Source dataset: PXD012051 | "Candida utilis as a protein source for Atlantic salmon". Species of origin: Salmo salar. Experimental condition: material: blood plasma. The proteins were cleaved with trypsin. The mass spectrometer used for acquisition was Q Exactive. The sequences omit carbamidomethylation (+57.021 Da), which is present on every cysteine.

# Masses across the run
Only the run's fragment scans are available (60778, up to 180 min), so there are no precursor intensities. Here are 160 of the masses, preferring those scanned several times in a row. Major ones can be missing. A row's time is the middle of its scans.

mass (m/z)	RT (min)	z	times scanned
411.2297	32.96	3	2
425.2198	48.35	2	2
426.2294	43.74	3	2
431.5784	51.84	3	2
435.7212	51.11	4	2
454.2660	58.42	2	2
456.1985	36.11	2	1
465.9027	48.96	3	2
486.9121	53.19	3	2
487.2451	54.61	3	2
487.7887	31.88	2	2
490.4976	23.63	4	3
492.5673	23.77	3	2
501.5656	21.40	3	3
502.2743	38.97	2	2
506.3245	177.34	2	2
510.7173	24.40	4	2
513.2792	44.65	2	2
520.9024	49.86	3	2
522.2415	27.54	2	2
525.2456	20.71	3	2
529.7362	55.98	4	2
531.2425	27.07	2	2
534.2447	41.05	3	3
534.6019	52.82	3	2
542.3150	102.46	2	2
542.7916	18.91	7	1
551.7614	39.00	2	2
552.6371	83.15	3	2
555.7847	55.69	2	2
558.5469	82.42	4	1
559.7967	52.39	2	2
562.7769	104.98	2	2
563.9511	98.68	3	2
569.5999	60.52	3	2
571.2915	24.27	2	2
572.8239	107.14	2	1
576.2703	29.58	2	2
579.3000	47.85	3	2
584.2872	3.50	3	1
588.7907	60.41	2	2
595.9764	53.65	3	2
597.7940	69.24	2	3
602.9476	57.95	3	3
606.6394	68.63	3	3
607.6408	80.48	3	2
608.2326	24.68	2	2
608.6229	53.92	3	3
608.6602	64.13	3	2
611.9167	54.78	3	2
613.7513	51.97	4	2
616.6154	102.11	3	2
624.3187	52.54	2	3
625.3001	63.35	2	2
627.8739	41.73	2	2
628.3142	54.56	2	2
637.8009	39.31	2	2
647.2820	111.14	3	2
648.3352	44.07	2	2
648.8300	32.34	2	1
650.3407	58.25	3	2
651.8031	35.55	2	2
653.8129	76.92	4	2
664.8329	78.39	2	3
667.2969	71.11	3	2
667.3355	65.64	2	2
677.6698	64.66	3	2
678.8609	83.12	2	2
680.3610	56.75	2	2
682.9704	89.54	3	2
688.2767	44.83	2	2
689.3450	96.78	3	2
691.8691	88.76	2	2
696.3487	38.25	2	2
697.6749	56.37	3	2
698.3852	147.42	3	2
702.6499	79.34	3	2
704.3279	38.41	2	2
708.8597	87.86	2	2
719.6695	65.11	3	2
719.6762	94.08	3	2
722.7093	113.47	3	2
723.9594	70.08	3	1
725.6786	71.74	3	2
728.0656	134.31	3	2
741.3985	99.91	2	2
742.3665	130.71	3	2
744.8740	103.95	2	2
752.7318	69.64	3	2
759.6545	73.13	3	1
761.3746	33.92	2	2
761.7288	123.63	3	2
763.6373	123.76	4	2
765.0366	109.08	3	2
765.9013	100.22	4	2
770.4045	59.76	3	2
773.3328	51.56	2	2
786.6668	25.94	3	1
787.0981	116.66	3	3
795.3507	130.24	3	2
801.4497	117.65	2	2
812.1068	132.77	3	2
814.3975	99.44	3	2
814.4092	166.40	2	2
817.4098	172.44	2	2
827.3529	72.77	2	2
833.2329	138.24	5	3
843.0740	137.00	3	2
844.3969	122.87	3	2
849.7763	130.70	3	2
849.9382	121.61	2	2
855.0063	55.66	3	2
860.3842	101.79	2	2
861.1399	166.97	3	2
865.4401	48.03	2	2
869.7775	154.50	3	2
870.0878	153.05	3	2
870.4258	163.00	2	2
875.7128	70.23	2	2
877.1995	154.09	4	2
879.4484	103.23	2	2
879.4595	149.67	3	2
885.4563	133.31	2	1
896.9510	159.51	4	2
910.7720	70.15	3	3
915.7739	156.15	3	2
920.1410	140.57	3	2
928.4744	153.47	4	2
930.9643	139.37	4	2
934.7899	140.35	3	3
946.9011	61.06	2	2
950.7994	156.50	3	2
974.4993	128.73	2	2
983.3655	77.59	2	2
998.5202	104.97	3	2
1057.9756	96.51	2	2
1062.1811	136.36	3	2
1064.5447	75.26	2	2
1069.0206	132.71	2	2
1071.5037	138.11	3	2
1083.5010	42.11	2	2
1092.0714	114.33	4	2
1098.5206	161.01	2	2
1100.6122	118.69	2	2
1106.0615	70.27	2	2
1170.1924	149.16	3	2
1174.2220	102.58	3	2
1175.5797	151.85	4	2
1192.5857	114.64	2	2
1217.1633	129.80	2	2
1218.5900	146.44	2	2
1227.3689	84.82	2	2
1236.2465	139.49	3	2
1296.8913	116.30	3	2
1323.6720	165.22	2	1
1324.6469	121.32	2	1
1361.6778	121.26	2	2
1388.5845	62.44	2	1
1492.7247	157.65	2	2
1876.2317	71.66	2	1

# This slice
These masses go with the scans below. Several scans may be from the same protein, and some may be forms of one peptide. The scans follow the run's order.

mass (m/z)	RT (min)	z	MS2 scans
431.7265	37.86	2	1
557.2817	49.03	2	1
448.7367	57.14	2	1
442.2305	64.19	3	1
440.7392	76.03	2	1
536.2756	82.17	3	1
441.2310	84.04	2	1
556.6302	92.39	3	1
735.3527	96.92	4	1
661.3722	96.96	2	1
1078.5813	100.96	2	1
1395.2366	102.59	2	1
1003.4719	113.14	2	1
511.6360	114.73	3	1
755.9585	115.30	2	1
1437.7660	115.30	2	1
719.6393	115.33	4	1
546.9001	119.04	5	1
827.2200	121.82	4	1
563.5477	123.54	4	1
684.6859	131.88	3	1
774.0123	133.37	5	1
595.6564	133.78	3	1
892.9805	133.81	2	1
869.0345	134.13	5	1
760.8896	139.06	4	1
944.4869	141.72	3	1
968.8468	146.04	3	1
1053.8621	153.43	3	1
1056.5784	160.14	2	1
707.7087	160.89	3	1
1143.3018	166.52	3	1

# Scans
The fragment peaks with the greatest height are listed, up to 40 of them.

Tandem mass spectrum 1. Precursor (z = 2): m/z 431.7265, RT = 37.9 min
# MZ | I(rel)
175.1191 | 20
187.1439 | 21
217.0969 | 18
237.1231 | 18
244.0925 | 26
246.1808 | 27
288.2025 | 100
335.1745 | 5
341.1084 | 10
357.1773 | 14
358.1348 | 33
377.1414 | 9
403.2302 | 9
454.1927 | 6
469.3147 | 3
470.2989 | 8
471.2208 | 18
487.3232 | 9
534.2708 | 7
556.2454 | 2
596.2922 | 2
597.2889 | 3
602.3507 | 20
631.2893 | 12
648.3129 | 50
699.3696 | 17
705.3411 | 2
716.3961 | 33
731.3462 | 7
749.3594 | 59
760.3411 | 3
Peak assignments: y1 +R = 175.1191, y2 +L = 288.2025, y3 +D = 403.2302, y4 +M = 534.2708, y5 +N = 648.3129, y6 +T = 749.3594, y5-17 = 631.2893, y6-18 = 731.3462, a2 = 187.1439
Plausible peptides:
1. ITNMDLR, high, 99%
Protein: Apolipoprotein B-100 isoform X1 (apobb.1, A0A1S3M8X5)

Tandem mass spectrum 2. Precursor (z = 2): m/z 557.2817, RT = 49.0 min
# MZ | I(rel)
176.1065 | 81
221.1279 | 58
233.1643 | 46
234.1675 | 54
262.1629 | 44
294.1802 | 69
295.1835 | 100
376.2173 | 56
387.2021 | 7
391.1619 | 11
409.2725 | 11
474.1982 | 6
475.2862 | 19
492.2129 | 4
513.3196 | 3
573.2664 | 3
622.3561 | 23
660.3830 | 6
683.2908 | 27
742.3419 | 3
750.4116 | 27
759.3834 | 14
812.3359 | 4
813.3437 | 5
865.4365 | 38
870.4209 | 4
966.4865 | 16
Peak assignments: y3 +TQK = 376.2173, y4 +V = 475.2862, y5 +F = 622.3561, y7 +GA = 750.4116, y8 +N[Deamidated] = 865.4365, y9 +T = 966.4865, b5 = 492.2129, b5-18 = 474.1982, a2 = 221.1279, N[Deamidated]GAF internal = 391.1619
Plausible peptides:
1. FTN[Deamidated]GAFVTQK, high, 99%
Protein: Apolipoprotein B-100 isoform X1 (apobb.1, A0A1S3M8X5)

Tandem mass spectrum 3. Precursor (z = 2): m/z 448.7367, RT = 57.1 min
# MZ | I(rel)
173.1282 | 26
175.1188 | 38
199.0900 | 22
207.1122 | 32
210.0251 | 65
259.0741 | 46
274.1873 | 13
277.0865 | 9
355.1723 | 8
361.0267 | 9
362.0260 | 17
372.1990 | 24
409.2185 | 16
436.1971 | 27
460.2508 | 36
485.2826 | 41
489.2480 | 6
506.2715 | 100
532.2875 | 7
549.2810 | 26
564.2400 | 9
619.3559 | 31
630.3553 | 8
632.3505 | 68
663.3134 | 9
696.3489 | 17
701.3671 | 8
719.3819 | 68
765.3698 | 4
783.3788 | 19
Peak assignments: y1 +R = 175.1188, y3 +NM[Oxidation] = 436.1971, y4 +L = 549.2810, y5 +F = 696.3489, y6 +S = 783.3788, y3-64 = 372.1990, y4-64 = 485.2826, y5-64 = 632.3505, y6-64 = 719.3819, y6-18 = 765.3698, a2 = 173.1282
Plausible peptides:
1. LSFLNM[Oxidation]R, high, 99%
Protein: Apolipoprotein B-100 isoform X1 (apobb.1, A0A1S3M8X5)

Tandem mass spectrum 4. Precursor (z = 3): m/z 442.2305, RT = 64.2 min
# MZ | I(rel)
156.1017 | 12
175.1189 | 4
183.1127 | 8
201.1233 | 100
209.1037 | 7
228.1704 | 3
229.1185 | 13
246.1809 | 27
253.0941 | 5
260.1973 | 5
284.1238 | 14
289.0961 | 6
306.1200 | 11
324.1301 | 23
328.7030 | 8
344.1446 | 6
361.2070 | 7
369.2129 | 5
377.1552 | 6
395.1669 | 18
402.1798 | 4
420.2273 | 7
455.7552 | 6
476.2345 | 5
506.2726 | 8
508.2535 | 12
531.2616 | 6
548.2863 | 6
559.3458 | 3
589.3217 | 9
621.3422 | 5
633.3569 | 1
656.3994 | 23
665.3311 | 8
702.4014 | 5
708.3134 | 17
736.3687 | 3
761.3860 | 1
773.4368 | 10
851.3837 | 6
Peak assignments: y2 +VK = 246.1809, y3 +D = 361.2070, y4 +N[Deamidated] = 476.2345, y5 +L = 589.3217, y6 +I = 702.4014, y7 +A = 773.4368, y8(2+) +H = 455.7552, b2 +DI = 229.1185, b7 = 736.3687, y2-18 = 228.1704, a2 = 201.1233, HA internal = 209.1037, DH internal = 253.0941, ADH internal = 324.1301, LN[Deamidated]D internal = 344.1446, ADHA internal = 395.1669
Plausible peptides:
1. DIADHAILN[Deamidated]DVK, high, 99%
Protein: Apolipoprotein B-100 isoform X1 (apobb.1, A0A1S3M8X5)

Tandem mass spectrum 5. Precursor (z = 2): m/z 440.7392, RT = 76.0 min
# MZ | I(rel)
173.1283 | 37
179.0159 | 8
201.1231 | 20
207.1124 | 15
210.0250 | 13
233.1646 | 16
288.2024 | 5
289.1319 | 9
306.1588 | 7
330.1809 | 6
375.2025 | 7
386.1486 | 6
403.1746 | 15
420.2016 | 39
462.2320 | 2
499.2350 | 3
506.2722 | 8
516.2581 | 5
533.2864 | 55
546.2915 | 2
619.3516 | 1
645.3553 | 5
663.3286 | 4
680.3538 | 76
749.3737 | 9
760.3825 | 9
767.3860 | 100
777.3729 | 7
Against scan 3, the neutral mass is about 16.00 Da lighter. Moved by the same mass: that scan's y3 to 420.2016, y4 to 533.2864, y5 to 680.3538, y6 to 767.3860.
Peak assignments: y2 +MR = 306.1588, y3 +N = 420.2016, y4 +L = 533.2864, y5 +F = 680.3538, y6 +S = 767.3860, b2 +LS = 201.1231, y2-17 = 289.1319, y3-17 = 403.1746, y4-17 = 516.2581, y5-17 = 663.3286, y6-18 = 749.3737, b3-18 = 330.1809, a2 = 173.1283, FLN internal = 375.2025, SFLN internal = 462.2320
Plausible peptides:
1. LSFLNMR, high, 99%
Protein: Apolipoprotein B-100 isoform X1 (apobb.1, A0A1S3M8X5)

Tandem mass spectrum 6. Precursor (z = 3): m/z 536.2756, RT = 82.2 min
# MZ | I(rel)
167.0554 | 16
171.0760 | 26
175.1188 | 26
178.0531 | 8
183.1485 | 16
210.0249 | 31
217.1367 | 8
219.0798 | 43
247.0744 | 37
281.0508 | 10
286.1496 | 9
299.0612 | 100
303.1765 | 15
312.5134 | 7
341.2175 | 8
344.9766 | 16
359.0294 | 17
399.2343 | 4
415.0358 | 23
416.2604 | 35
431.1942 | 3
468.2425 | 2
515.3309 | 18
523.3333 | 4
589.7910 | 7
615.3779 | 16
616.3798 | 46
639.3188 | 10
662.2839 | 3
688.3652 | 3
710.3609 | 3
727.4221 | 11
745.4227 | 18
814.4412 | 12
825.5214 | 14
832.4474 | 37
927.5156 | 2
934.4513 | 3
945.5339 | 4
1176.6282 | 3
Peak assignments: y1 +R = 175.1188, y2 +Q = 303.1765, y3 +I = 416.2604, y4 +V = 515.3309, y5 +T = 616.3798, y6 +E = 745.4227, y7 +S = 832.4474, y8 +L = 945.5339, y11 +SGS = 1176.6282, b2 +DM = 247.0744, b4 +IA = 431.1942, b7 +SGS = 662.2839, y2-17 = 286.1496, y3-17 = 399.2343, y6-18 = 727.4221, y7-18 = 814.4412, y8-18 = 927.5156, a2 = 219.0798, VIQ internal = 341.2175
Plausible peptides:
1. DMIASGSLSETVIQR, high, 99%
Protein: Apolipoprotein B-100 isoform X1 (apobb.1, A0A1S3M8X5)

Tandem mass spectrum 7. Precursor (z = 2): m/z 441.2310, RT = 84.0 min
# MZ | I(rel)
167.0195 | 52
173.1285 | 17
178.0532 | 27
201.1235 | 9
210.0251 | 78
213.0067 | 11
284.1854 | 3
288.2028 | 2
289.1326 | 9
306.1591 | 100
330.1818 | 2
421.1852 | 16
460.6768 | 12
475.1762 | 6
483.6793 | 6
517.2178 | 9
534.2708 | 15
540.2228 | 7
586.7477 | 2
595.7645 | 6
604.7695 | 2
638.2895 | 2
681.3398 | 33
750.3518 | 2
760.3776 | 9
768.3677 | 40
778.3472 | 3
Relative to scan 5, this peptide measures about 0.98 Da heavier. The peaks in common include scan 5's b2 and y2. Shifted by that mass: scan 5's y3 to 421.1852, y4 to 534.2708, y5 to 681.3398, y6 to 768.3677.
Peak assignments: y2 +MR = 306.1591, y3 +N[Deamidated] = 421.1852, y4 +L = 534.2708, y5 +F = 681.3398, y6 +S = 768.3677, b2 +LS = 201.1235, y2-17 = 289.1326, b3-18 = 330.1818, a2 = 173.1285
Plausible peptides:
1. LSFLN[Deamidated]MR, high, 99%
Protein: Apolipoprotein B-100 isoform X1 (apobb.1, A0A1S3M8X5)

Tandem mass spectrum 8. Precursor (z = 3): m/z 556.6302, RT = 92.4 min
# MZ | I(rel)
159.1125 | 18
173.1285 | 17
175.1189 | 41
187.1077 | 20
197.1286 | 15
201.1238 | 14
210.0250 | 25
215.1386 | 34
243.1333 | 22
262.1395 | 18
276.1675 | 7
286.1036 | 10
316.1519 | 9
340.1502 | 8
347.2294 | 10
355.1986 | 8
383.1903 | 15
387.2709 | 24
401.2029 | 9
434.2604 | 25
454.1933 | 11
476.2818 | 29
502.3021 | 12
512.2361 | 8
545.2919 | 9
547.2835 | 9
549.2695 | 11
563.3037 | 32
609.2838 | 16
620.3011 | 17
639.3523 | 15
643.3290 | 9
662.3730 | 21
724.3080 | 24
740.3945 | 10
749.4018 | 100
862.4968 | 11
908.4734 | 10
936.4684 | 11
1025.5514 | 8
Peak assignments: y3 +SIK = 347.2294, y4 +S = 434.2604, y5 +E = 563.3037, y6 +V = 662.3730, y7 +S = 749.4018, y9 +YI = 1025.5514, b2 +LE = 243.1333, b4 +GT = 401.2029, b6 +LE = 643.3290, y5-18 = 545.2919, b4-18 = 383.1903, a2 = 215.1386, SV-28 internal = 159.1125, IS-28 internal = 173.1285, SV internal = 187.1077, IS internal = 201.1238, SVE internal = 316.1519
Plausible peptides:
1. LEGTLEYISVESSIK, high, 99%
Protein: Apolipoprotein B-100 isoform X1 (apobb.1, A0A1S3M8X5)

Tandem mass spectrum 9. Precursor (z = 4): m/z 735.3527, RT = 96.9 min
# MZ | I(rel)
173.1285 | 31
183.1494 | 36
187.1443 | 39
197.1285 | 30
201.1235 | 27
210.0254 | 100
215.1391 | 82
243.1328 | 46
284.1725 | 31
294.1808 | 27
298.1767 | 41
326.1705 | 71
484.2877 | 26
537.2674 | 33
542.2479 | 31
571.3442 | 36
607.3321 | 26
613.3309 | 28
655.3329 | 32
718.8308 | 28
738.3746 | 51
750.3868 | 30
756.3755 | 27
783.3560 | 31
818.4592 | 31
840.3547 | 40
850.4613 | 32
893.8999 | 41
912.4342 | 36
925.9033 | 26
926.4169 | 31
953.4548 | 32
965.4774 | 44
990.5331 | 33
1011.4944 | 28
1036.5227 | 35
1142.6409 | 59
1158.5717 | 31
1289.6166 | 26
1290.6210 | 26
Peak assignments: y2 +HK = 284.1725, y4 +VT = 484.2877, y5 +E = 613.3309, y6 +H = 750.3868, y8 +NF = 1011.4944, y9 +F = 1158.5717, y10 +M = 1289.6166, y11(2+) +M[Oxidation] = 718.8308, y14(2+) +DGA = 840.3547, y16(2+) +GN = 925.9033, y23(2+) = 1290.6210, b2 +LE = 243.1328, y16-64(2+) = 893.8999, b5-18 = 542.2479, b6-18 = 655.3329, b7-18 = 756.3755, a2 = 215.1391
Plausible peptides:
1. LEDTTITLTVGNDGAM[Oxidation]MFNFHEVTHK with an M+1 precursor, medium, 75%
2. LEDTTITLTVGNDGAMM[Oxidation]FNFHEVTHK with an M+1 precursor, very low, 15%
Positional isomers that this scan does not fully resolve.
Protein: Apolipoprotein B-100 isoform X1 (apobb.1, A0A1S3M8X5)

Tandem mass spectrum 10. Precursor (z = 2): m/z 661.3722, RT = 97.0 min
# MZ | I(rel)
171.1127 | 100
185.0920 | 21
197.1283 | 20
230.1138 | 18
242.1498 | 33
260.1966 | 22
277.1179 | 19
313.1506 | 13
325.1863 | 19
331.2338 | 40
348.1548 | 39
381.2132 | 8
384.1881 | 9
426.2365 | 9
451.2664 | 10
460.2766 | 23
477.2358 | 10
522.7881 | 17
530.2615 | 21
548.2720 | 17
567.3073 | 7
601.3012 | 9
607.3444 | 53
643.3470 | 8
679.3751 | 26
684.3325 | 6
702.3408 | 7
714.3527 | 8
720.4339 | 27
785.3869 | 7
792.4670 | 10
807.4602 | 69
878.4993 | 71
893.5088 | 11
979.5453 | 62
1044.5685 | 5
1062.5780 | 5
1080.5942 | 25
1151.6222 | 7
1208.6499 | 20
Peak assignments: y2 +LK = 260.1966, y3 +A = 331.2338, y4 +E = 460.2766, y5 +F = 607.3444, y6 +I = 720.4339, y7 +S = 807.4602, y8 +A = 878.4993, y9 +T = 979.5453, y10 +T = 1080.5942, y11 +A = 1151.6222, y12 +G = 1208.6499, b2 +LG = 171.1127, b3 +A = 242.1498, y10-18 = 1062.5780, b4-18 = 325.1863, b5-18 = 426.2365, GAT internal = 230.1138, FE internal = 277.1179, FEA internal = 348.1548, SIFE internal = 477.2358
Plausible peptides:
1. LGATTASIFEALK, high, 99%
Protein: Apolipoprotein B-100 isoform X1 (apobb.1, A0A1S3M8X5)

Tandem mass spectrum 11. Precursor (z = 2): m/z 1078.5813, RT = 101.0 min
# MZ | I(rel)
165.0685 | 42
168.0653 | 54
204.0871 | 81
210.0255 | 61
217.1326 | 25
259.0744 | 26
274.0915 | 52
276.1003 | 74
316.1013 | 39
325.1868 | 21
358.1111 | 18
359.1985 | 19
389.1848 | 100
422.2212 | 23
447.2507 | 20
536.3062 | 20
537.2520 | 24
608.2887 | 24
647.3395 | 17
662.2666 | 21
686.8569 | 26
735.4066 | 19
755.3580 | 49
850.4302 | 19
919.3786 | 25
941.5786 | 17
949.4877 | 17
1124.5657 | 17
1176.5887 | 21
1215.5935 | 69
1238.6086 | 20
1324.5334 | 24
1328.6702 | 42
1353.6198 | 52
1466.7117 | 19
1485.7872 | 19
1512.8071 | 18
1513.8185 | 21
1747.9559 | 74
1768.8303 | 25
Peak assignments: y4 = 536.3062, y6 +AQ = 735.4066, y7 +D = 850.4302, y10 +HDI = 1215.5935, y11 +L = 1328.6702, y13 +AL = 1512.8071, b9 = 941.5786, y5-17 = 647.3395, y17-17(2+) = 949.4877, y13 isotope = 1513.8185
Plausible peptides:
1. LKDSSIALLHDIDAQFEIK, fairly high, 90%
Protein: Apolipoprotein B-100 isoform X1 (apobb.1, A0A1S3M8X5)

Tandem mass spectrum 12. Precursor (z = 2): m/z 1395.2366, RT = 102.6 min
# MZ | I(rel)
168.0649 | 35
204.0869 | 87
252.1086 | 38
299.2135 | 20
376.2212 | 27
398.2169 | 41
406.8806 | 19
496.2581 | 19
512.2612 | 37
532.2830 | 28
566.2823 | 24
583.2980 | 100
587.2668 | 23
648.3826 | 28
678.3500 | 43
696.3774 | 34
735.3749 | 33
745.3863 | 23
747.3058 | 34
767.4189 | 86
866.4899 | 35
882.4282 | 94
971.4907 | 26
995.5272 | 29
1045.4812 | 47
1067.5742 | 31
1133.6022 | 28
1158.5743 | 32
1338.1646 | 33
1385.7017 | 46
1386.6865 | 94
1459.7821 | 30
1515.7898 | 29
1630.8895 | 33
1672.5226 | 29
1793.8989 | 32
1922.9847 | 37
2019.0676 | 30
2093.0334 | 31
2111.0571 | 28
Peak assignments: y4 = 376.2212, y7 +SSQ = 678.3500, y9 +GF = 882.4282, y10 +Y = 1045.4812, y11 +I = 1158.5743, y17 = 1793.8989, y18 +E = 1922.9847, y20 +AV = 2093.0334, b3 +FIH = 398.2169, b4 +N = 512.2612, b5 +A = 583.2980, b6 +L = 696.3774, b7 +A = 767.4189, b8 +V = 866.4899, b9 +E = 995.5272, b15 = 1630.8895, b5-17 = 566.2823, p-18(2+) = 1385.7017, HN internal = 252.1086
Plausible peptides:
1. FIHNALAVEHQASVIIYGFSSQASAK with an M+1 precursor, fairly high, 90%
Protein: Apolipoprotein B-100 isoform X1 (apobb.1, A0A1S3M8X5)

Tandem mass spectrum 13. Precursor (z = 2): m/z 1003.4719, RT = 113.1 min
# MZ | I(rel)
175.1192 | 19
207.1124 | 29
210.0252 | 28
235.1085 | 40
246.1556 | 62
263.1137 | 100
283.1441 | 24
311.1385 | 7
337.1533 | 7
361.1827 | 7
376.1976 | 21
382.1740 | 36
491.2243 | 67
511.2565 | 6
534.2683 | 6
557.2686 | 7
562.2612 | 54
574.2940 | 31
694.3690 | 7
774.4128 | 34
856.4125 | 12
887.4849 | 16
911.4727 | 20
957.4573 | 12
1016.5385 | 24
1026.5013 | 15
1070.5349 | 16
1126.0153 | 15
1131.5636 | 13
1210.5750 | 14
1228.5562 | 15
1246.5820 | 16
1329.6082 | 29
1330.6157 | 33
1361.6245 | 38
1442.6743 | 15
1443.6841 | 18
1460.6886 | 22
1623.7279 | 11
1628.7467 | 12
Peak assignments: y1 +R = 175.1192, y2 +A = 246.1556, y3 +D = 361.1827, y5 +NV = 574.2940, y7 +TV = 774.4128, y8 +L = 887.4849, y9 +E = 1016.5385, y10 +D = 1131.5636, y11 +D = 1246.5820, y12 +D = 1361.6245, y13 +V = 1460.6886, y14 +Y = 1623.7279, b2 +SF = 235.1085, b3 +F = 382.1740, y5-17 = 557.2686, y13-18 = 1442.6743, y13-17 = 1443.6841, a2 = 207.1124, FY-28 internal = 283.1441, FY internal = 311.1385
Plausible peptides:
1. SFFYVDDDELTVNVDAR with an M+1 precursor, fairly high, 90%
Protein: LOW QUALITY PROTEIN: complement C3 (LOC106586139, A0A1S3PMF1)

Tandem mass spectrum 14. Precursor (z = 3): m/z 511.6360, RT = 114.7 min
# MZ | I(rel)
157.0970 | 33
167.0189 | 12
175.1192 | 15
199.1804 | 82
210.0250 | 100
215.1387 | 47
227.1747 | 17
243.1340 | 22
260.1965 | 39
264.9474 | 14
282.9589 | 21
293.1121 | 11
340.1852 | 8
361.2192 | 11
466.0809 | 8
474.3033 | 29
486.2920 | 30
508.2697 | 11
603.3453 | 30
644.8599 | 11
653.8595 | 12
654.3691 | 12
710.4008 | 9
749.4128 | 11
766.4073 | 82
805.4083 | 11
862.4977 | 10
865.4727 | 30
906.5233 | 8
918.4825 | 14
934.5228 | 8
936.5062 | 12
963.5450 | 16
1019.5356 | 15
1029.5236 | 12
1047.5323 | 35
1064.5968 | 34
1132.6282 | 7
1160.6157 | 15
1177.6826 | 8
Peak assignments: y2 +IK = 260.1965, y4 +PE[Cation:Na] = 508.2697, y6 +QI = 749.4128, y7 +L = 862.4977, y8 +T = 963.5450, y9 +T = 1064.5968, y10 +I = 1177.6826, y11(2+) +E = 653.8595, y12(2+) +L = 710.4008, b2 +LL = 227.1747, y5-18 = 603.3453, y11-18(2+) = 644.8599, a2 = 199.1804
Plausible peptides:
1. LLEITTLQIPEIK plus a sodium ion in place of a proton (+21.982 Da), site not determined, fairly high, 90%
Protein: Apolipoprotein B-100 isoform X1 (apobb.1, A0A1S3M8X5)

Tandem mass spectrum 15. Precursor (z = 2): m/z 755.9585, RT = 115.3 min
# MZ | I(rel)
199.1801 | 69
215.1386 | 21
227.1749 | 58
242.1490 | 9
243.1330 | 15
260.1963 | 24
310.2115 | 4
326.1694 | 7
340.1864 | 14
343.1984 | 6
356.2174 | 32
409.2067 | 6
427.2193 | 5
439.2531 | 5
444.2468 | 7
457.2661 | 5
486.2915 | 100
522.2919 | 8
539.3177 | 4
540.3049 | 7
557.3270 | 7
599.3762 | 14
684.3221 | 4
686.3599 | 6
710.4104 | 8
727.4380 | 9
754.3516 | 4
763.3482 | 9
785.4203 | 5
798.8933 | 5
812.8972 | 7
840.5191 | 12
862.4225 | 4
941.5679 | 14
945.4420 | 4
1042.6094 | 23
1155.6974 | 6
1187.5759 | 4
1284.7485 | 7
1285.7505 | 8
Against scan 14, this peptide measures about 21.98 Da lighter. The peaks in common include that scan's b2 and y2. Moved by the same mass: scan 14's y4 to 486.2915, y6 to 727.4380, y7 to 840.5191, y8 to 941.5679, y9 to 1042.6094.
Peak assignments: y2 +IK = 260.1963, y4 +PE = 486.2915, y5 +I = 599.3762, y6 +Q = 727.4380, y7 +L = 840.5191, y8 +T = 941.5679, y9 +T = 1042.6094, y10 +I = 1155.6974, y11 +E = 1284.7485, b2 +LL = 227.1749, b3 +E = 356.2174, y6-17 = 710.4104, a2 = 199.1801, IT internal = 215.1386, LQ internal = 242.1490, LE internal = 243.1330, IPE internal = 340.1864, TLQ internal = 343.1984, TTLQ internal = 444.2468, LEIT internal = 457.2661, y11 isotope = 1285.7505
Plausible peptides:
1. LLEITTLQIPEIK, high, 99%
Protein: Apolipoprotein B-100 isoform X1 (apobb.1, A0A1S3M8X5)

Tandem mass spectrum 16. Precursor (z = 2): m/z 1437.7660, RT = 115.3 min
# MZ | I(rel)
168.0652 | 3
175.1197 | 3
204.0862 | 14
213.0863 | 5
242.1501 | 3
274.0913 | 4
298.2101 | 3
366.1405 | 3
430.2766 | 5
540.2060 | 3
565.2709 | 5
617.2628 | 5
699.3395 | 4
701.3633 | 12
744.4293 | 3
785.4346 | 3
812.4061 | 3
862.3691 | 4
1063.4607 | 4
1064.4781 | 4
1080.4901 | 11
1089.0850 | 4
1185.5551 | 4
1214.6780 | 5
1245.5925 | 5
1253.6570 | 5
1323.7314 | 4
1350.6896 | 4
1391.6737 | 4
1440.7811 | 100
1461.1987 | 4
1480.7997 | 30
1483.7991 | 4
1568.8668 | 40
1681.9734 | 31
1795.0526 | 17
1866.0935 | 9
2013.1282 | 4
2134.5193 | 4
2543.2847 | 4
Peak assignments: y1 +R = 175.1197, y4 +ALA = 430.2766, y7 +NTV = 744.4293, y11 = 1214.6780, y13 +PE = 1440.7811, y14 +K = 1568.8668, y15 +I = 1681.9734, y16 +I = 1795.0526, y17 +A = 1866.0935, y18 +F = 2013.1282, y23(2+) = 1323.7314, b6 = 699.3395, b9 +YFA = 1080.4901, b24(2+) = 1350.6896, b9-17 = 1063.4607, LQ internal = 242.1501, AII internal = 298.2101, NDYF internal = 540.2060
Plausible peptides:
1. IDLQNDYFAIIKPETQQINTVALAR, high, 99%
Protein: Apolipoprotein B-100 isoform X1 (apobb.1, A0A1S3M8X5)

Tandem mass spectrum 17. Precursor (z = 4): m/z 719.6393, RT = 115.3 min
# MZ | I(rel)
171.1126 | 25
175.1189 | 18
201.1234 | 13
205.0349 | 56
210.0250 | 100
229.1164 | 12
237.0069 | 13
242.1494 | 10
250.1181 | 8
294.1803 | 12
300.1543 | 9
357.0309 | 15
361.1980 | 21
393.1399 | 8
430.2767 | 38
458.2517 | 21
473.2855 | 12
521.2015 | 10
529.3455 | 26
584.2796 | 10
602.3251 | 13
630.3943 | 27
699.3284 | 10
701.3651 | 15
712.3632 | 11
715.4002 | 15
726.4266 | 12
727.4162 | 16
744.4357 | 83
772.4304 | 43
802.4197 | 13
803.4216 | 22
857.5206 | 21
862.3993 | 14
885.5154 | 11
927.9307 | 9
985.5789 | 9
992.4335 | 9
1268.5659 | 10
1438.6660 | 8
Peak assignments: y1 +R = 175.1189, y4 +ALA = 430.2767, y5 +V = 529.3455, y6 +T = 630.3943, y7 +N = 744.4357, y8 +I = 857.5206, y9 +Q = 985.5789, b2 +ID = 229.1164, b6 = 699.3284, b7 +Y = 862.3993, y7-18 = 726.4266, y7-17 = 727.4162, b8-17 = 992.4335, a2 = 201.1234, NDY internal = 393.1399, QNDY internal = 521.2015
Plausible peptides:
1. IDLQNDYFAIIKPETQQINTVALAR with an M+1 precursor, fairly high, 90%
Protein: Apolipoprotein B-100 isoform X1 (apobb.1, A0A1S3M8X5)

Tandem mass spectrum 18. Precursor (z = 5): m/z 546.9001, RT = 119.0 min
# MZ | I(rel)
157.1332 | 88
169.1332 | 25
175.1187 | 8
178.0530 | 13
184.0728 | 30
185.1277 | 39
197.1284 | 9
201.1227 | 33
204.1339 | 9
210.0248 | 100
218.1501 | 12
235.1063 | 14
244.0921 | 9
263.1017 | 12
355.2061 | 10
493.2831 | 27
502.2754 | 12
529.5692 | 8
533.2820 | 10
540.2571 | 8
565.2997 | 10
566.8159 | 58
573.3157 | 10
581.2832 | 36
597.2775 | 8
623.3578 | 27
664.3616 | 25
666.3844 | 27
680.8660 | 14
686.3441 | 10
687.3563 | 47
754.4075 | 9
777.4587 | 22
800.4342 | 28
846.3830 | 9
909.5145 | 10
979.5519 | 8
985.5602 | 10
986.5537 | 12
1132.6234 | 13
Peak assignments: y2 +AK = 218.1501, y3 +H = 355.2061, y4 +F = 502.2754, y5 +A = 573.3157, y6 +N = 687.3563, y7 +L = 800.4342, y9 +GK = 985.5602, y9(2+) = 493.2831, y10 +F = 1132.6234, y10(2+) = 566.8159, y11(2+) +I = 623.3578, y12(2+) +D = 680.8660, y13(2+) +F = 754.4075, b2 +AI = 185.1277, y2-17 = 201.1227, a2 = 157.1332, PV-28 internal = 169.1332, PV internal = 197.1284, DF-28 internal = 235.1063, QD internal = 244.0921, DF internal = 263.1017
Plausible peptides:
1. AIEPVKEVIQDFDIFGKLNAFHAK with an M+1 precursor, high, 98%
Protein: Apolipoprotein B-100 isoform X1 (apobb.1, A0A1S3M8X5)

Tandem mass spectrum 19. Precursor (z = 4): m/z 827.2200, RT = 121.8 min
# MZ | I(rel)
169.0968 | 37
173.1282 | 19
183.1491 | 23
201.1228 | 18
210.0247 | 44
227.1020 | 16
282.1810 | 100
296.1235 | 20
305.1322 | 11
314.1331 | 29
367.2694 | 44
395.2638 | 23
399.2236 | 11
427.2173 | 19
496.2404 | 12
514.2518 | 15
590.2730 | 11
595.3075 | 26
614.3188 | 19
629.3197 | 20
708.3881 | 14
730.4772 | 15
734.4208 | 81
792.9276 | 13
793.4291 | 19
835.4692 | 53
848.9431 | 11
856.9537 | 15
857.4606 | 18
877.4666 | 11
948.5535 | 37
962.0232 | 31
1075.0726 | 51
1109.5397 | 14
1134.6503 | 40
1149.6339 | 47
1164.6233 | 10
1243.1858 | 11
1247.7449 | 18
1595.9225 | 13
Peak assignments: y6 = 734.4208, y7 +T = 835.4692, y8 +I = 948.5535, y10 +SV = 1134.6503, y11 +I = 1247.7449, y14 +YGK = 1595.9225, y20(2+) = 1149.6339, b3 +LPA = 282.1810, b4 +I = 395.2638, b7 +PSE = 708.3881, a2 = 183.1491, a4 = 367.2694, PA internal = 169.0968, IS-28 internal = 173.1282, IS internal = 201.1228, PSE-18 internal = 296.1235, PSE internal = 314.1331, IPSE internal = 427.2173, PSEIS internal = 514.2518, PCFGK internal = 590.2730, PAIPSE internal = 595.3075
Plausible peptides:
1. LPAIPSEISVPCFGKLYGKISVITPVYSIR with an M+1 precursor, fairly high, 90%
Protein: Apolipoprotein B-100 isoform X1 (apobb.1, A0A1S3M8X5)

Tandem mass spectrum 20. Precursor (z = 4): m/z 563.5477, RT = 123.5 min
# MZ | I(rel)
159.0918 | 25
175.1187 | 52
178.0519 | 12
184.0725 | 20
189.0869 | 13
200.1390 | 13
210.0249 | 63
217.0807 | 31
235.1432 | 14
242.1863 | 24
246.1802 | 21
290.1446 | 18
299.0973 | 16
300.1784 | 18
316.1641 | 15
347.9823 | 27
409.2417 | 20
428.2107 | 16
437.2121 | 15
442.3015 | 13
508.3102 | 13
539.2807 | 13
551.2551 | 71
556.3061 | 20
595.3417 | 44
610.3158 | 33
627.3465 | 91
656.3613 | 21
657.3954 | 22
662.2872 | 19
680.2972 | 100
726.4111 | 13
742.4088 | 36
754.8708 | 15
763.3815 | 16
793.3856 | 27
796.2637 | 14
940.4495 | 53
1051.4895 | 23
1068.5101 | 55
Peak assignments: y1 +R = 175.1187, y2 +D = 290.1446, y3 +F = 437.2121, y4 +N = 551.2551, y5 +E = 680.2972, y6 +I = 793.3856, y7 +F = 940.4495, y8 +Q = 1068.5101, y12(2+) = 763.3815, b2 +AK = 200.1390, b5 +IEN = 556.3061, b6 +A = 627.3465, b7 +V = 726.4111, b12(2+) = 656.3613, y5-18 = 662.2872, y8-17 = 1051.4895, y12-17(2+) = 754.8708, b5-17 = 539.2807, b6-17 = 610.3158, SE-28 internal = 189.0869, SE internal = 217.0807, KI internal = 242.1863, IENA internal = 428.2107
Plausible peptides:
1. AKIENAVSELKQFIENFDR, low, 50%
2. AKLENAVSELKQFIENFDR, low, 50%
Mass alone cannot separate the I and L versions.
Protein: Apolipoprotein B-100 isoform X1 (apobb.1, A0A1S3M8X5)

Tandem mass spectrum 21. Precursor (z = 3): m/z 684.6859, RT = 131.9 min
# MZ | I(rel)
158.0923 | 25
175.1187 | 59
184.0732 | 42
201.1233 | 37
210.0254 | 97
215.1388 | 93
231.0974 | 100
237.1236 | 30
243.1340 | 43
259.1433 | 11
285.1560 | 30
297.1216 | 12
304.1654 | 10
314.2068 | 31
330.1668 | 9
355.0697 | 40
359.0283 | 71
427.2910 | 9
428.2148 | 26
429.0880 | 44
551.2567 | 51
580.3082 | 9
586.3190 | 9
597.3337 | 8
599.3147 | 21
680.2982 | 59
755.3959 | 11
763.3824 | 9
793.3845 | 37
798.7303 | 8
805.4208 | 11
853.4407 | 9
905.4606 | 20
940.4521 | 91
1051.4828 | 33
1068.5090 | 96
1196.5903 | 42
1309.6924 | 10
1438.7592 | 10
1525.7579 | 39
Peak assignments: y1 +R = 175.1187, y4 +NFD = 551.2567, y5 +E = 680.2982, y6 +I = 793.3845, y7 +F = 940.4521, y8 +Q = 1068.5090, y10 +LK = 1309.6924, y12 +SE = 1525.7579, y12(2+) = 763.3824, y15(2+) +NAV = 905.4606, b2 +IE = 243.1340, b4 +NA = 428.2148, y1-17 = 158.0923, y8-17 = 1051.4828, a2 = 215.1388, NAV internal = 285.1560, SEL internal = 330.1668
Plausible peptides:
1. IENAVSELKQFIENFDR, low, 50%
2. LENAVSELKQFIENFDR, low, 50%
Mass alone cannot separate the I and L versions.
Protein: Apolipoprotein B-100 isoform X1 (apobb.1, A0A1S3M8X5)

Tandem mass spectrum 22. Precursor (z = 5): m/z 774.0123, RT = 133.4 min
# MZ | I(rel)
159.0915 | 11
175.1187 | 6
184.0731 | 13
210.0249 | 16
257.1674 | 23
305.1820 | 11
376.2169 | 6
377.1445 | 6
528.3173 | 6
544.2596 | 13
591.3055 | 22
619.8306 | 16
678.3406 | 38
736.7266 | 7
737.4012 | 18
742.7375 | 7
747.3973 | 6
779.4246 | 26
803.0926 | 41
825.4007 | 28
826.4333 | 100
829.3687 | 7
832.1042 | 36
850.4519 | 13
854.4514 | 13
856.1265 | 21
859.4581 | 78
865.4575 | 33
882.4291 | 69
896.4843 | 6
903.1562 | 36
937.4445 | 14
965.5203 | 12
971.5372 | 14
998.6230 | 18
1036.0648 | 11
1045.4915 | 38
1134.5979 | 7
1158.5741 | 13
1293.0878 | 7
Peak assignments: y3 +SAK = 305.1820, y4 +A = 376.2169, y6 +SQ = 591.3055, y7 +S = 678.3406, y8 +F = 825.4007, y9 +G = 882.4291, y10 +Y = 1045.4915, y11 +I = 1158.5741, b12(2+) = 737.4012, b17(2+) = 971.5372, b18(2+) +E = 1036.0648, b19(3+) +H = 736.7266, b21(3+) +QA = 803.0926, b22(3+) +S = 832.1042
Plausible peptides:
1. RMIVAETFKFIHNALAVEHQASVIIYGFSSQASAK with an M+2 precursor, fairly high, 85%
Protein: Apolipoprotein B-100 isoform X1 (apobb.1, A0A1S3M8X5)

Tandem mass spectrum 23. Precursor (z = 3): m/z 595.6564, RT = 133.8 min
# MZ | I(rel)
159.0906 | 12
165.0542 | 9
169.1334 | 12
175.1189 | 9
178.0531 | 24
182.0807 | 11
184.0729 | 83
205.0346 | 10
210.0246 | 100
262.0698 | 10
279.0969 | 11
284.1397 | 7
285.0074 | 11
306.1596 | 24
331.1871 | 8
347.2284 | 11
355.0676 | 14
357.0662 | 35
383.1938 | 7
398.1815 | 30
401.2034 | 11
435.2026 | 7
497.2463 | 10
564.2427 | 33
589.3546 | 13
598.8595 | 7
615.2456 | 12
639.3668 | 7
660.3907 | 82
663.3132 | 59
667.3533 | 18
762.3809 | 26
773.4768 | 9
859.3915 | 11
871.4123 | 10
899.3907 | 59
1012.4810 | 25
Peak assignments: y3 +SLK = 347.2284, y5 +EL = 589.3546, y6 +A = 660.3907, y7 +I = 773.4768, b5 = 615.2456, b8 +LGN = 899.3907, b9 +L = 1012.4810, AELS internal = 401.2034
Plausible peptides:
1. [Formyl]-SQFHSLGNLIAELSLK, very low, 30%
Protein: Apolipoprotein B-100 isoform X1 (apobb.1, A0A1S3M8X5), if the peptide is right

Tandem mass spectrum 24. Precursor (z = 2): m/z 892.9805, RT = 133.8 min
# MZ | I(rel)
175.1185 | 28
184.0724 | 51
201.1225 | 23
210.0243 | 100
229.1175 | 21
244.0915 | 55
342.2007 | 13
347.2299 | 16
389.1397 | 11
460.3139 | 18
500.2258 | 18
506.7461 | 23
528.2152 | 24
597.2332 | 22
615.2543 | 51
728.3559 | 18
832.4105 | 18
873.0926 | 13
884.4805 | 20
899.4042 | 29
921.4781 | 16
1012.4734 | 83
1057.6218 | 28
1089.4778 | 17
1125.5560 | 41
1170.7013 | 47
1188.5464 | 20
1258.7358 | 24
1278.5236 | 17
Peak assignments: y3 +SLK = 347.2299, y4 +L = 460.3139, y10 = 1057.6218, y11 +L = 1170.7013, b2 +[Formyl]-SQ = 244.0915, b4 +FH = 528.2152, b5 +S = 615.2543, b8 +LGN = 899.4042, b9 +L = 1012.4734, b9(2+) = 506.7461, b10 +I = 1125.5560, b5-18 = 597.2332, a4 = 500.2258, p-17(2+) = 884.4805, SL internal = 201.1225
Plausible peptides:
1. [Formyl]-SQFHSLGNLIAELSLK, low, 55%
2. S[Formyl]QFHSLGNLIAELSLK, very low, 30%
Positional isomers that this scan does not fully resolve.
Protein: Apolipoprotein B-100 isoform X1 (apobb.1, A0A1S3M8X5)

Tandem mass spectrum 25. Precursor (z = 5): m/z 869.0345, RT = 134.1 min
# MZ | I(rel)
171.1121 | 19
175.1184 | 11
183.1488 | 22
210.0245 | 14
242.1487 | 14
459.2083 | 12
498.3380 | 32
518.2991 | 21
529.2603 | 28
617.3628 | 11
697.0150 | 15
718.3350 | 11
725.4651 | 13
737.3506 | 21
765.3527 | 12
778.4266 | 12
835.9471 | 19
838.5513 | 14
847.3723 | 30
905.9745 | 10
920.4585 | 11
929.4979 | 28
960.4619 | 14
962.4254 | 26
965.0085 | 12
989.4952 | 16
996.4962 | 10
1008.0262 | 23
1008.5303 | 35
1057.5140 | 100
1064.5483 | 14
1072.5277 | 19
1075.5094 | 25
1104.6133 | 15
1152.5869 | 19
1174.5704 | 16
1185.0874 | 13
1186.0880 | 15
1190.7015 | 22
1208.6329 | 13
Peak assignments: y1 +R = 175.1184, y4 +PIL = 498.3380, y6 +NI = 725.4651, y7 +I = 838.5513, y10 +SHQ = 1190.7015, y13(2+) +TTY = 778.4266, y14(2+) +D = 835.9471, y18(2+) = 1008.0262, b9 = 962.4254, b10 +I = 1075.5094, b11 +V = 1174.5704, b14(2+) +NNA = 737.3506, GI internal = 171.1121, QI internal = 242.1487, y18(2+) isotope = 1008.5303
Plausible peptides:
1. ATTAHYTTDIVNNAFFAMEGGISASVDTTYSHQINIPILR with an M+1 precursor, fairly high, 90%
Protein: Apolipoprotein B-100 isoform X1 (apobb.1, A0A1S3M8X5)

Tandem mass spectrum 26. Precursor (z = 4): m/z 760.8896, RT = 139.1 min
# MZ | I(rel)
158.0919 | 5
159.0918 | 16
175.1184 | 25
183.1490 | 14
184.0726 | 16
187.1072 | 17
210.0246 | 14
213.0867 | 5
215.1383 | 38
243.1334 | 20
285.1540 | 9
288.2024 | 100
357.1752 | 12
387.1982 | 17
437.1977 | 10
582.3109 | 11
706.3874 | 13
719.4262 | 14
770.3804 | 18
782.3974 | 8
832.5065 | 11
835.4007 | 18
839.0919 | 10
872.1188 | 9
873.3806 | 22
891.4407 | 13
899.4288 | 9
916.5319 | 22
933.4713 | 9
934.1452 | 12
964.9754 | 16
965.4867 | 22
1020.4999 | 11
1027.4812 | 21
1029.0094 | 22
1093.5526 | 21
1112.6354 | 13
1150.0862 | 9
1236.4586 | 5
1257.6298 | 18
Peak assignments: y1 +R = 175.1184, y2 +L = 288.2024, y9(2+) = 582.3109, y12(2+) +NFD = 770.3804, y14(2+) +IE = 891.4407, y15(2+) +F = 964.9754, y16(2+) +Q = 1029.0094, y20(2+) = 1257.6298, y23(3+) +NAV = 933.4713, b2 +LE = 243.1334, b3 +N = 357.1752, y1-17 = 158.0919, y16-17(2+) = 1020.4999, a2 = 215.1383, VS internal = 187.1072, NAV internal = 285.1540
Plausible peptides:
1. LENAVSELKQFIENFDRTQFVEDLR, fairly high, 90%
Protein: Apolipoprotein B-100 isoform X1 (apobb.1, A0A1S3M8X5)

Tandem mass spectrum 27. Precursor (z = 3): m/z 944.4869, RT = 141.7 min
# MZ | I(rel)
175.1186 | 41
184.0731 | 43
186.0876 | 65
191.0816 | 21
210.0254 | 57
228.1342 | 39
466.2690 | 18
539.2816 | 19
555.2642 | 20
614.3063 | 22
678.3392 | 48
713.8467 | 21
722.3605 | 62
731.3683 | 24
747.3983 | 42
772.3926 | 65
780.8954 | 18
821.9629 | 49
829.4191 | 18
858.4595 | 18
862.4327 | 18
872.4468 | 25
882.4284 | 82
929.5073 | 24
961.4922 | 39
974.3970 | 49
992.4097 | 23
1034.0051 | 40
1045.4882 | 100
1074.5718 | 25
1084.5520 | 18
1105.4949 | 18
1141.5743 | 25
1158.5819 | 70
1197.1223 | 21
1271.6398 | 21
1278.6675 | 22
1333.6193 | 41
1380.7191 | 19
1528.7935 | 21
Peak assignments: y7 = 678.3392, y9 +GF = 882.4284, y10 +Y = 1045.4882, y11 +I = 1158.5819, y15 = 1528.7935, b1 +[Carbamyl]-F = 191.0816, b4 +IHN = 555.2642, b13(2+) = 731.3683, b14(2+) +V = 780.8954, b6-17 = 722.3605, b14-17(2+) = 772.3926, NA internal = 186.0876
Plausible peptides:
1. [Carbamyl]-FIHNALAVEHQASVIIYGFSSQASAK, very low, 30%
Protein: Apolipoprotein B-100 isoform X1 (apobb.1, A0A1S3M8X5), if the peptide is right

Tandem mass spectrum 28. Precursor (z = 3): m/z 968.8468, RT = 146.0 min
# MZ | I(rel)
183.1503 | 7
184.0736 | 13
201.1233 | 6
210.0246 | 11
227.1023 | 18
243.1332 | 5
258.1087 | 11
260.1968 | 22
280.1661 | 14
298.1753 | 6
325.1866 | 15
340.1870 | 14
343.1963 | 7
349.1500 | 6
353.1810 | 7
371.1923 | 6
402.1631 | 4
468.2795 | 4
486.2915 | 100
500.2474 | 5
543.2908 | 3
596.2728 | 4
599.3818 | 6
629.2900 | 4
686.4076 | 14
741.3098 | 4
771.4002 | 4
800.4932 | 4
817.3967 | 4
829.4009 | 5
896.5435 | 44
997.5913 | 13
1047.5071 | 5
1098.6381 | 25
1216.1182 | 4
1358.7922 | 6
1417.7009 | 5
Peak assignments: y2 +IK = 260.1968, y4 +PE = 486.2915, y5 +I = 599.3818, y6 +S = 686.4076, y8 +PI = 896.5435, y9 +T = 997.5913, y10 +T = 1098.6381, y12 +FL = 1358.7922, b3 +EAG = 258.1087, b4 +I = 371.1923, b14 = 1417.7009, y4-18 = 468.2795, b4-18 = 353.1810, b5-18 = 500.2474, b8-18 = 771.4002, a4 = 343.1963, TV internal = 201.1233, PE internal = 227.1023, LE internal = 243.1332, PIS-18 internal = 280.1661, PIS internal = 298.1753, IPE internal = 340.1870, NSEA internal = 402.1631
Plausible peptides:
1. EAGIFATVNSEANLEFLTTPISIPEIK, fairly high, 90%
Protein: Apolipoprotein B-100 isoform X1 (apobb.1, A0A1S3M8X5)

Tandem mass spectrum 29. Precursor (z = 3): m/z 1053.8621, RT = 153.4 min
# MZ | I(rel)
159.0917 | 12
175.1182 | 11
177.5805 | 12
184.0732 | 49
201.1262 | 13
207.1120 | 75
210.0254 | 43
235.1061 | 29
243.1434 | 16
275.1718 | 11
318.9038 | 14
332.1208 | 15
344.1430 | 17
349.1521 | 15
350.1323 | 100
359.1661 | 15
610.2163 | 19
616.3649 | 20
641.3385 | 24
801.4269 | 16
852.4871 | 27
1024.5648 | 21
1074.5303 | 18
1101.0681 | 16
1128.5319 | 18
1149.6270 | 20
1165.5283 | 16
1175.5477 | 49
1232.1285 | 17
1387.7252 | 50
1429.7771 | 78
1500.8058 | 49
Peak assignments: y5 = 616.3649, y7 +HV = 852.4871, y9 +TA = 1024.5648, y12 +AEY = 1387.7252, y13 +I = 1500.8058, y20(2+) = 1149.6270, b2 +SF = 235.1061, b3 +D = 350.1323, b3-18 = 332.1208, b5-17 = 610.2163, a2 = 207.1120, NK internal = 243.1434, VDE internal = 344.1430, YNA internal = 349.1521
Plausible peptides:
1. SFDYNAYVDEVNKIIAEYTAHVNELIK with an M+1 precursor, fairly high, 85%
Protein: Apolipoprotein B-100 isoform X1 (apobb.1, A0A1S3M8X5)

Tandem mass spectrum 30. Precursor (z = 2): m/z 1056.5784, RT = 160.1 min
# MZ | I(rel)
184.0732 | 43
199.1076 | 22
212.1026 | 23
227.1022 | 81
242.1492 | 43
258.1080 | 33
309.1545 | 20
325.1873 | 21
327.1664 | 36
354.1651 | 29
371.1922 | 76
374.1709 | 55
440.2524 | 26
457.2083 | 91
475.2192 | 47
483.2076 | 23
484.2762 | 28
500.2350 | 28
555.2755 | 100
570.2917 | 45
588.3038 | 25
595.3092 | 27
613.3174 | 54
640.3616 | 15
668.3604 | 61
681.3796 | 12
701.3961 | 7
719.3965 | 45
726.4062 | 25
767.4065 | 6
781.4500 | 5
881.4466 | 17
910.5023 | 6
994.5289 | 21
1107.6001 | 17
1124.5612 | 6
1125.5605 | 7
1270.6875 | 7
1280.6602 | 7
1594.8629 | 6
Peak assignments: y6 = 719.3965, b2 +IQ = 242.1492, b3 +E = 371.1922, b4 +I = 484.2762, b5 +E = 613.3174, b6 +I = 726.4062, b11 = 1280.6602, b3-17 = 354.1651, b5-18 = 595.3092, PTQ-18 internal = 309.1545, PTQ internal = 327.1664, PEF internal = 374.1709, IPTQ internal = 440.2524, PEFT internal = 475.2192, QEIE internal = 500.2350, PTQLD internal = 555.2755, PEFTI internal = 588.3038, PTQLDI internal = 668.3604
Plausible peptides:
1. IQEIEIPTQLDIPEFTIL, fairly high, 90%
Protein: Apolipoprotein B-100 isoform X1 (apobb.1, A0A1S3M8X5)

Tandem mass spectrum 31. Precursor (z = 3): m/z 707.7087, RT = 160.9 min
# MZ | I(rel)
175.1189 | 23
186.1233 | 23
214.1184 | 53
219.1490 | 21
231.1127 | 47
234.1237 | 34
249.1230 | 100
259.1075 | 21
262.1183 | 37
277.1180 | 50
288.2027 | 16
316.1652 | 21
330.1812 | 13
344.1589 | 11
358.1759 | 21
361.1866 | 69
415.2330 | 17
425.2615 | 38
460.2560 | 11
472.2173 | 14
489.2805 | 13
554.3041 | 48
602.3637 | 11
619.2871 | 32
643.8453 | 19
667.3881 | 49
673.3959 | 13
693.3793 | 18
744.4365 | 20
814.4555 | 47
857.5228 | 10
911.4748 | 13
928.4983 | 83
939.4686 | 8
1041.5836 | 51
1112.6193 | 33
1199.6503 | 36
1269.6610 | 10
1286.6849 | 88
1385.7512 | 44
Peak assignments: y1 +R = 175.1189, y2 +L = 288.2027, y3 +H = 425.2615, y4 +E = 554.3041, y5 +I = 667.3881, y6 +F = 814.4555, y7 +N = 928.4983, y8 +L = 1041.5836, y9 +A = 1112.6193, y10 +S = 1199.6503, y11 +S = 1286.6849, y11(2+) = 643.8453, y12 +V = 1385.7512, y12(2+) = 693.3793, b2 +EF = 277.1180, y7-17 = 911.4748, y11-17 = 1269.6610, b2-18 = 259.1075, b3-18 = 358.1759, b4-18 = 472.2173, b5-18 = 619.2871, a2 = 249.1230, NF-28 internal = 234.1237, NF internal = 262.1183, VNFV internal = 460.2560
Plausible peptides:
1. EFVNFVVSSALNFIEHLR, high, 99%
Protein: Apolipoprotein B-100 isoform X1 (apobb.1, A0A1S3M8X5)
Probable second peptide in the scan: NVFFSPLSVSLALAALSVGAR, charge 3, m/z 707.07; its peaks: b2 = 214.1184, b3 = 361.1866, y5 = 489.2805, y6 = 602.3637, y7 = 673.3959, y8 = 744.4365, y9 = 857.5228

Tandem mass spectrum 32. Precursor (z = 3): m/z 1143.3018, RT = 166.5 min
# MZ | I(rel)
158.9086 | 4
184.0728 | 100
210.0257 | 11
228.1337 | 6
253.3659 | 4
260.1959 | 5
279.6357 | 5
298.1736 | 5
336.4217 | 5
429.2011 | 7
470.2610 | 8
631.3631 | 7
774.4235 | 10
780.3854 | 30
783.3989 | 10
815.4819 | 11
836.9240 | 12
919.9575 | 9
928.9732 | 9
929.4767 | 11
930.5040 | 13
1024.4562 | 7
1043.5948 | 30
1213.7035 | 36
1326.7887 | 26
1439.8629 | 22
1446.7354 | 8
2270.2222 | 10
Peak assignments: y2 +IK = 260.1959, y5 +EEL = 631.3631, y7 +AI = 815.4819, y8 +D = 930.5040, y9 +I = 1043.5948, y11 +AV = 1213.7035, y12 +I = 1326.7887, y13 +I = 1439.8629, b2 +LN = 228.1337, b7 = 783.3989, b13(2+) = 780.3854, b14(2+) +L = 836.9240, b16-18(2+) = 928.9732, b16-17(2+) = 929.4767
Plausible peptides:
1. LNQELNAINKEYELTTIIIAVIDAIEELIK with an M+1 precursor, fairly high, 90%
Protein: Apolipoprotein B-100 isoform X1 (apobb.1, A0A1S3M8X5)

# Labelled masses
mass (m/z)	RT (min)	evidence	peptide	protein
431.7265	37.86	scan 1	ITNMDLR	apobb.1
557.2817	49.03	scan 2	FTN[Deamidated]GAFVTQK	apobb.1
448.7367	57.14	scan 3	LSFLNM[Oxidation]R	apobb.1
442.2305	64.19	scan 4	DIADHAILN[Deamidated]DVK	apobb.1
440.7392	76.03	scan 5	LSFLNMR	apobb.1
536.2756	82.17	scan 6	DMIASGSLSETVIQR	apobb.1
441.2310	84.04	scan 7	LSFLN[Deamidated]MR	apobb.1
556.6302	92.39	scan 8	LEGTLEYISVESSIK	apobb.1
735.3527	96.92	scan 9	LEDTTITLTVGNDGAM[Oxidation]MFNFHEVTHK with an M+1 precursor (site uncertain)	apobb.1
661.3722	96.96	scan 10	LGATTASIFEALK	apobb.1
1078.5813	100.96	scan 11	LKDSSIALLHDIDAQFEIK	apobb.1
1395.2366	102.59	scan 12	FIHNALAVEHQASVIIYGFSSQASAK with an M+1 precursor	apobb.1
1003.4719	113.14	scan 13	SFFYVDDDELTVNVDAR with an M+1 precursor	LOW QUALITY PROTEIN: complement C3 (A0A1S3PMF1)
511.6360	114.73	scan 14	LLEITTLQIPEIK + a sodium ion in place of a proton (+21.982 Da) (site open)	apobb.1
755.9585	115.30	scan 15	LLEITTLQIPEIK	apobb.1
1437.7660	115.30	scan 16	IDLQNDYFAIIKPETQQINTVALAR	apobb.1
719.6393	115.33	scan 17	IDLQNDYFAIIKPETQQINTVALAR with an M+1 precursor	apobb.1
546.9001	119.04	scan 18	AIEPVKEVIQDFDIFGKLNAFHAK with an M+1 precursor	apobb.1
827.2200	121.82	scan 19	LPAIPSEISVPCFGKLYGKISVITPVYSIR with an M+1 precursor	apobb.1
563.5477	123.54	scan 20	AKIENAVSELKQFIENFDR (I or L uncertain)	apobb.1
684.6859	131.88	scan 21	IENAVSELKQFIENFDR (I or L uncertain)	apobb.1
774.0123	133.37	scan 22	RMIVAETFKFIHNALAVEHQASVIIYGFSSQASAK with an M+2 precursor	apobb.1
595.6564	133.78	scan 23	[Formyl]-SQFHSLGNLIAELSLK (only a guess)	apobb.1, if the peptide is right
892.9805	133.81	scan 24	[Formyl]-SQFHSLGNLIAELSLK (site uncertain)	apobb.1
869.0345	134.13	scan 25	ATTAHYTTDIVNNAFFAMEGGISASVDTTYSHQINIPILR with an M+1 precursor	apobb.1
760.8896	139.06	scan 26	LENAVSELKQFIENFDRTQFVEDLR	apobb.1
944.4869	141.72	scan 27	[Carbamyl]-FIHNALAVEHQASVIIYGFSSQASAK (only a guess)	apobb.1, if the peptide is right
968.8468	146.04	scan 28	EAGIFATVNSEANLEFLTTPISIPEIK	apobb.1
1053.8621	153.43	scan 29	SFDYNAYVDEVNKIIAEYTAHVNELIK with an M+1 precursor	apobb.1
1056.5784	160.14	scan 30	IQEIEIPTQLDIPEFTIL	apobb.1
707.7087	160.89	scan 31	EFVNFVVSSALNFIEHLR	apobb.1
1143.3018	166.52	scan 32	LNQELNAINKEYELTTIIIAVIDAIEELIK with an M+1 precursor	apobb.1

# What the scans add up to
- Scans 1, 2, 3, 4, 5, 6, 7, 8, 9, 10, 11, 12, 14, 15, 16, 17, 18, 19, 20, 21, 22, 24, 25, 26, 28, 29, 30, 31 and 32: 25 peptides of Apolipoprotein B-100 isoform X1 (apobb.1, A0A1S3M8X5). These scans cover residues 2062-2106, 2113-2158, 2187-2210, 2296-2322, 2335-2352, 2365-2376, 2386-2392, 2477-2494, 2571-2613, 2663-2697, 2702-2751, 2756-2781, 2906-2930, 2948-2981, 3018-3033, 3055-3067 and 3174-3188 of its 3630 residues. Scans 23 and 27 may belong here too.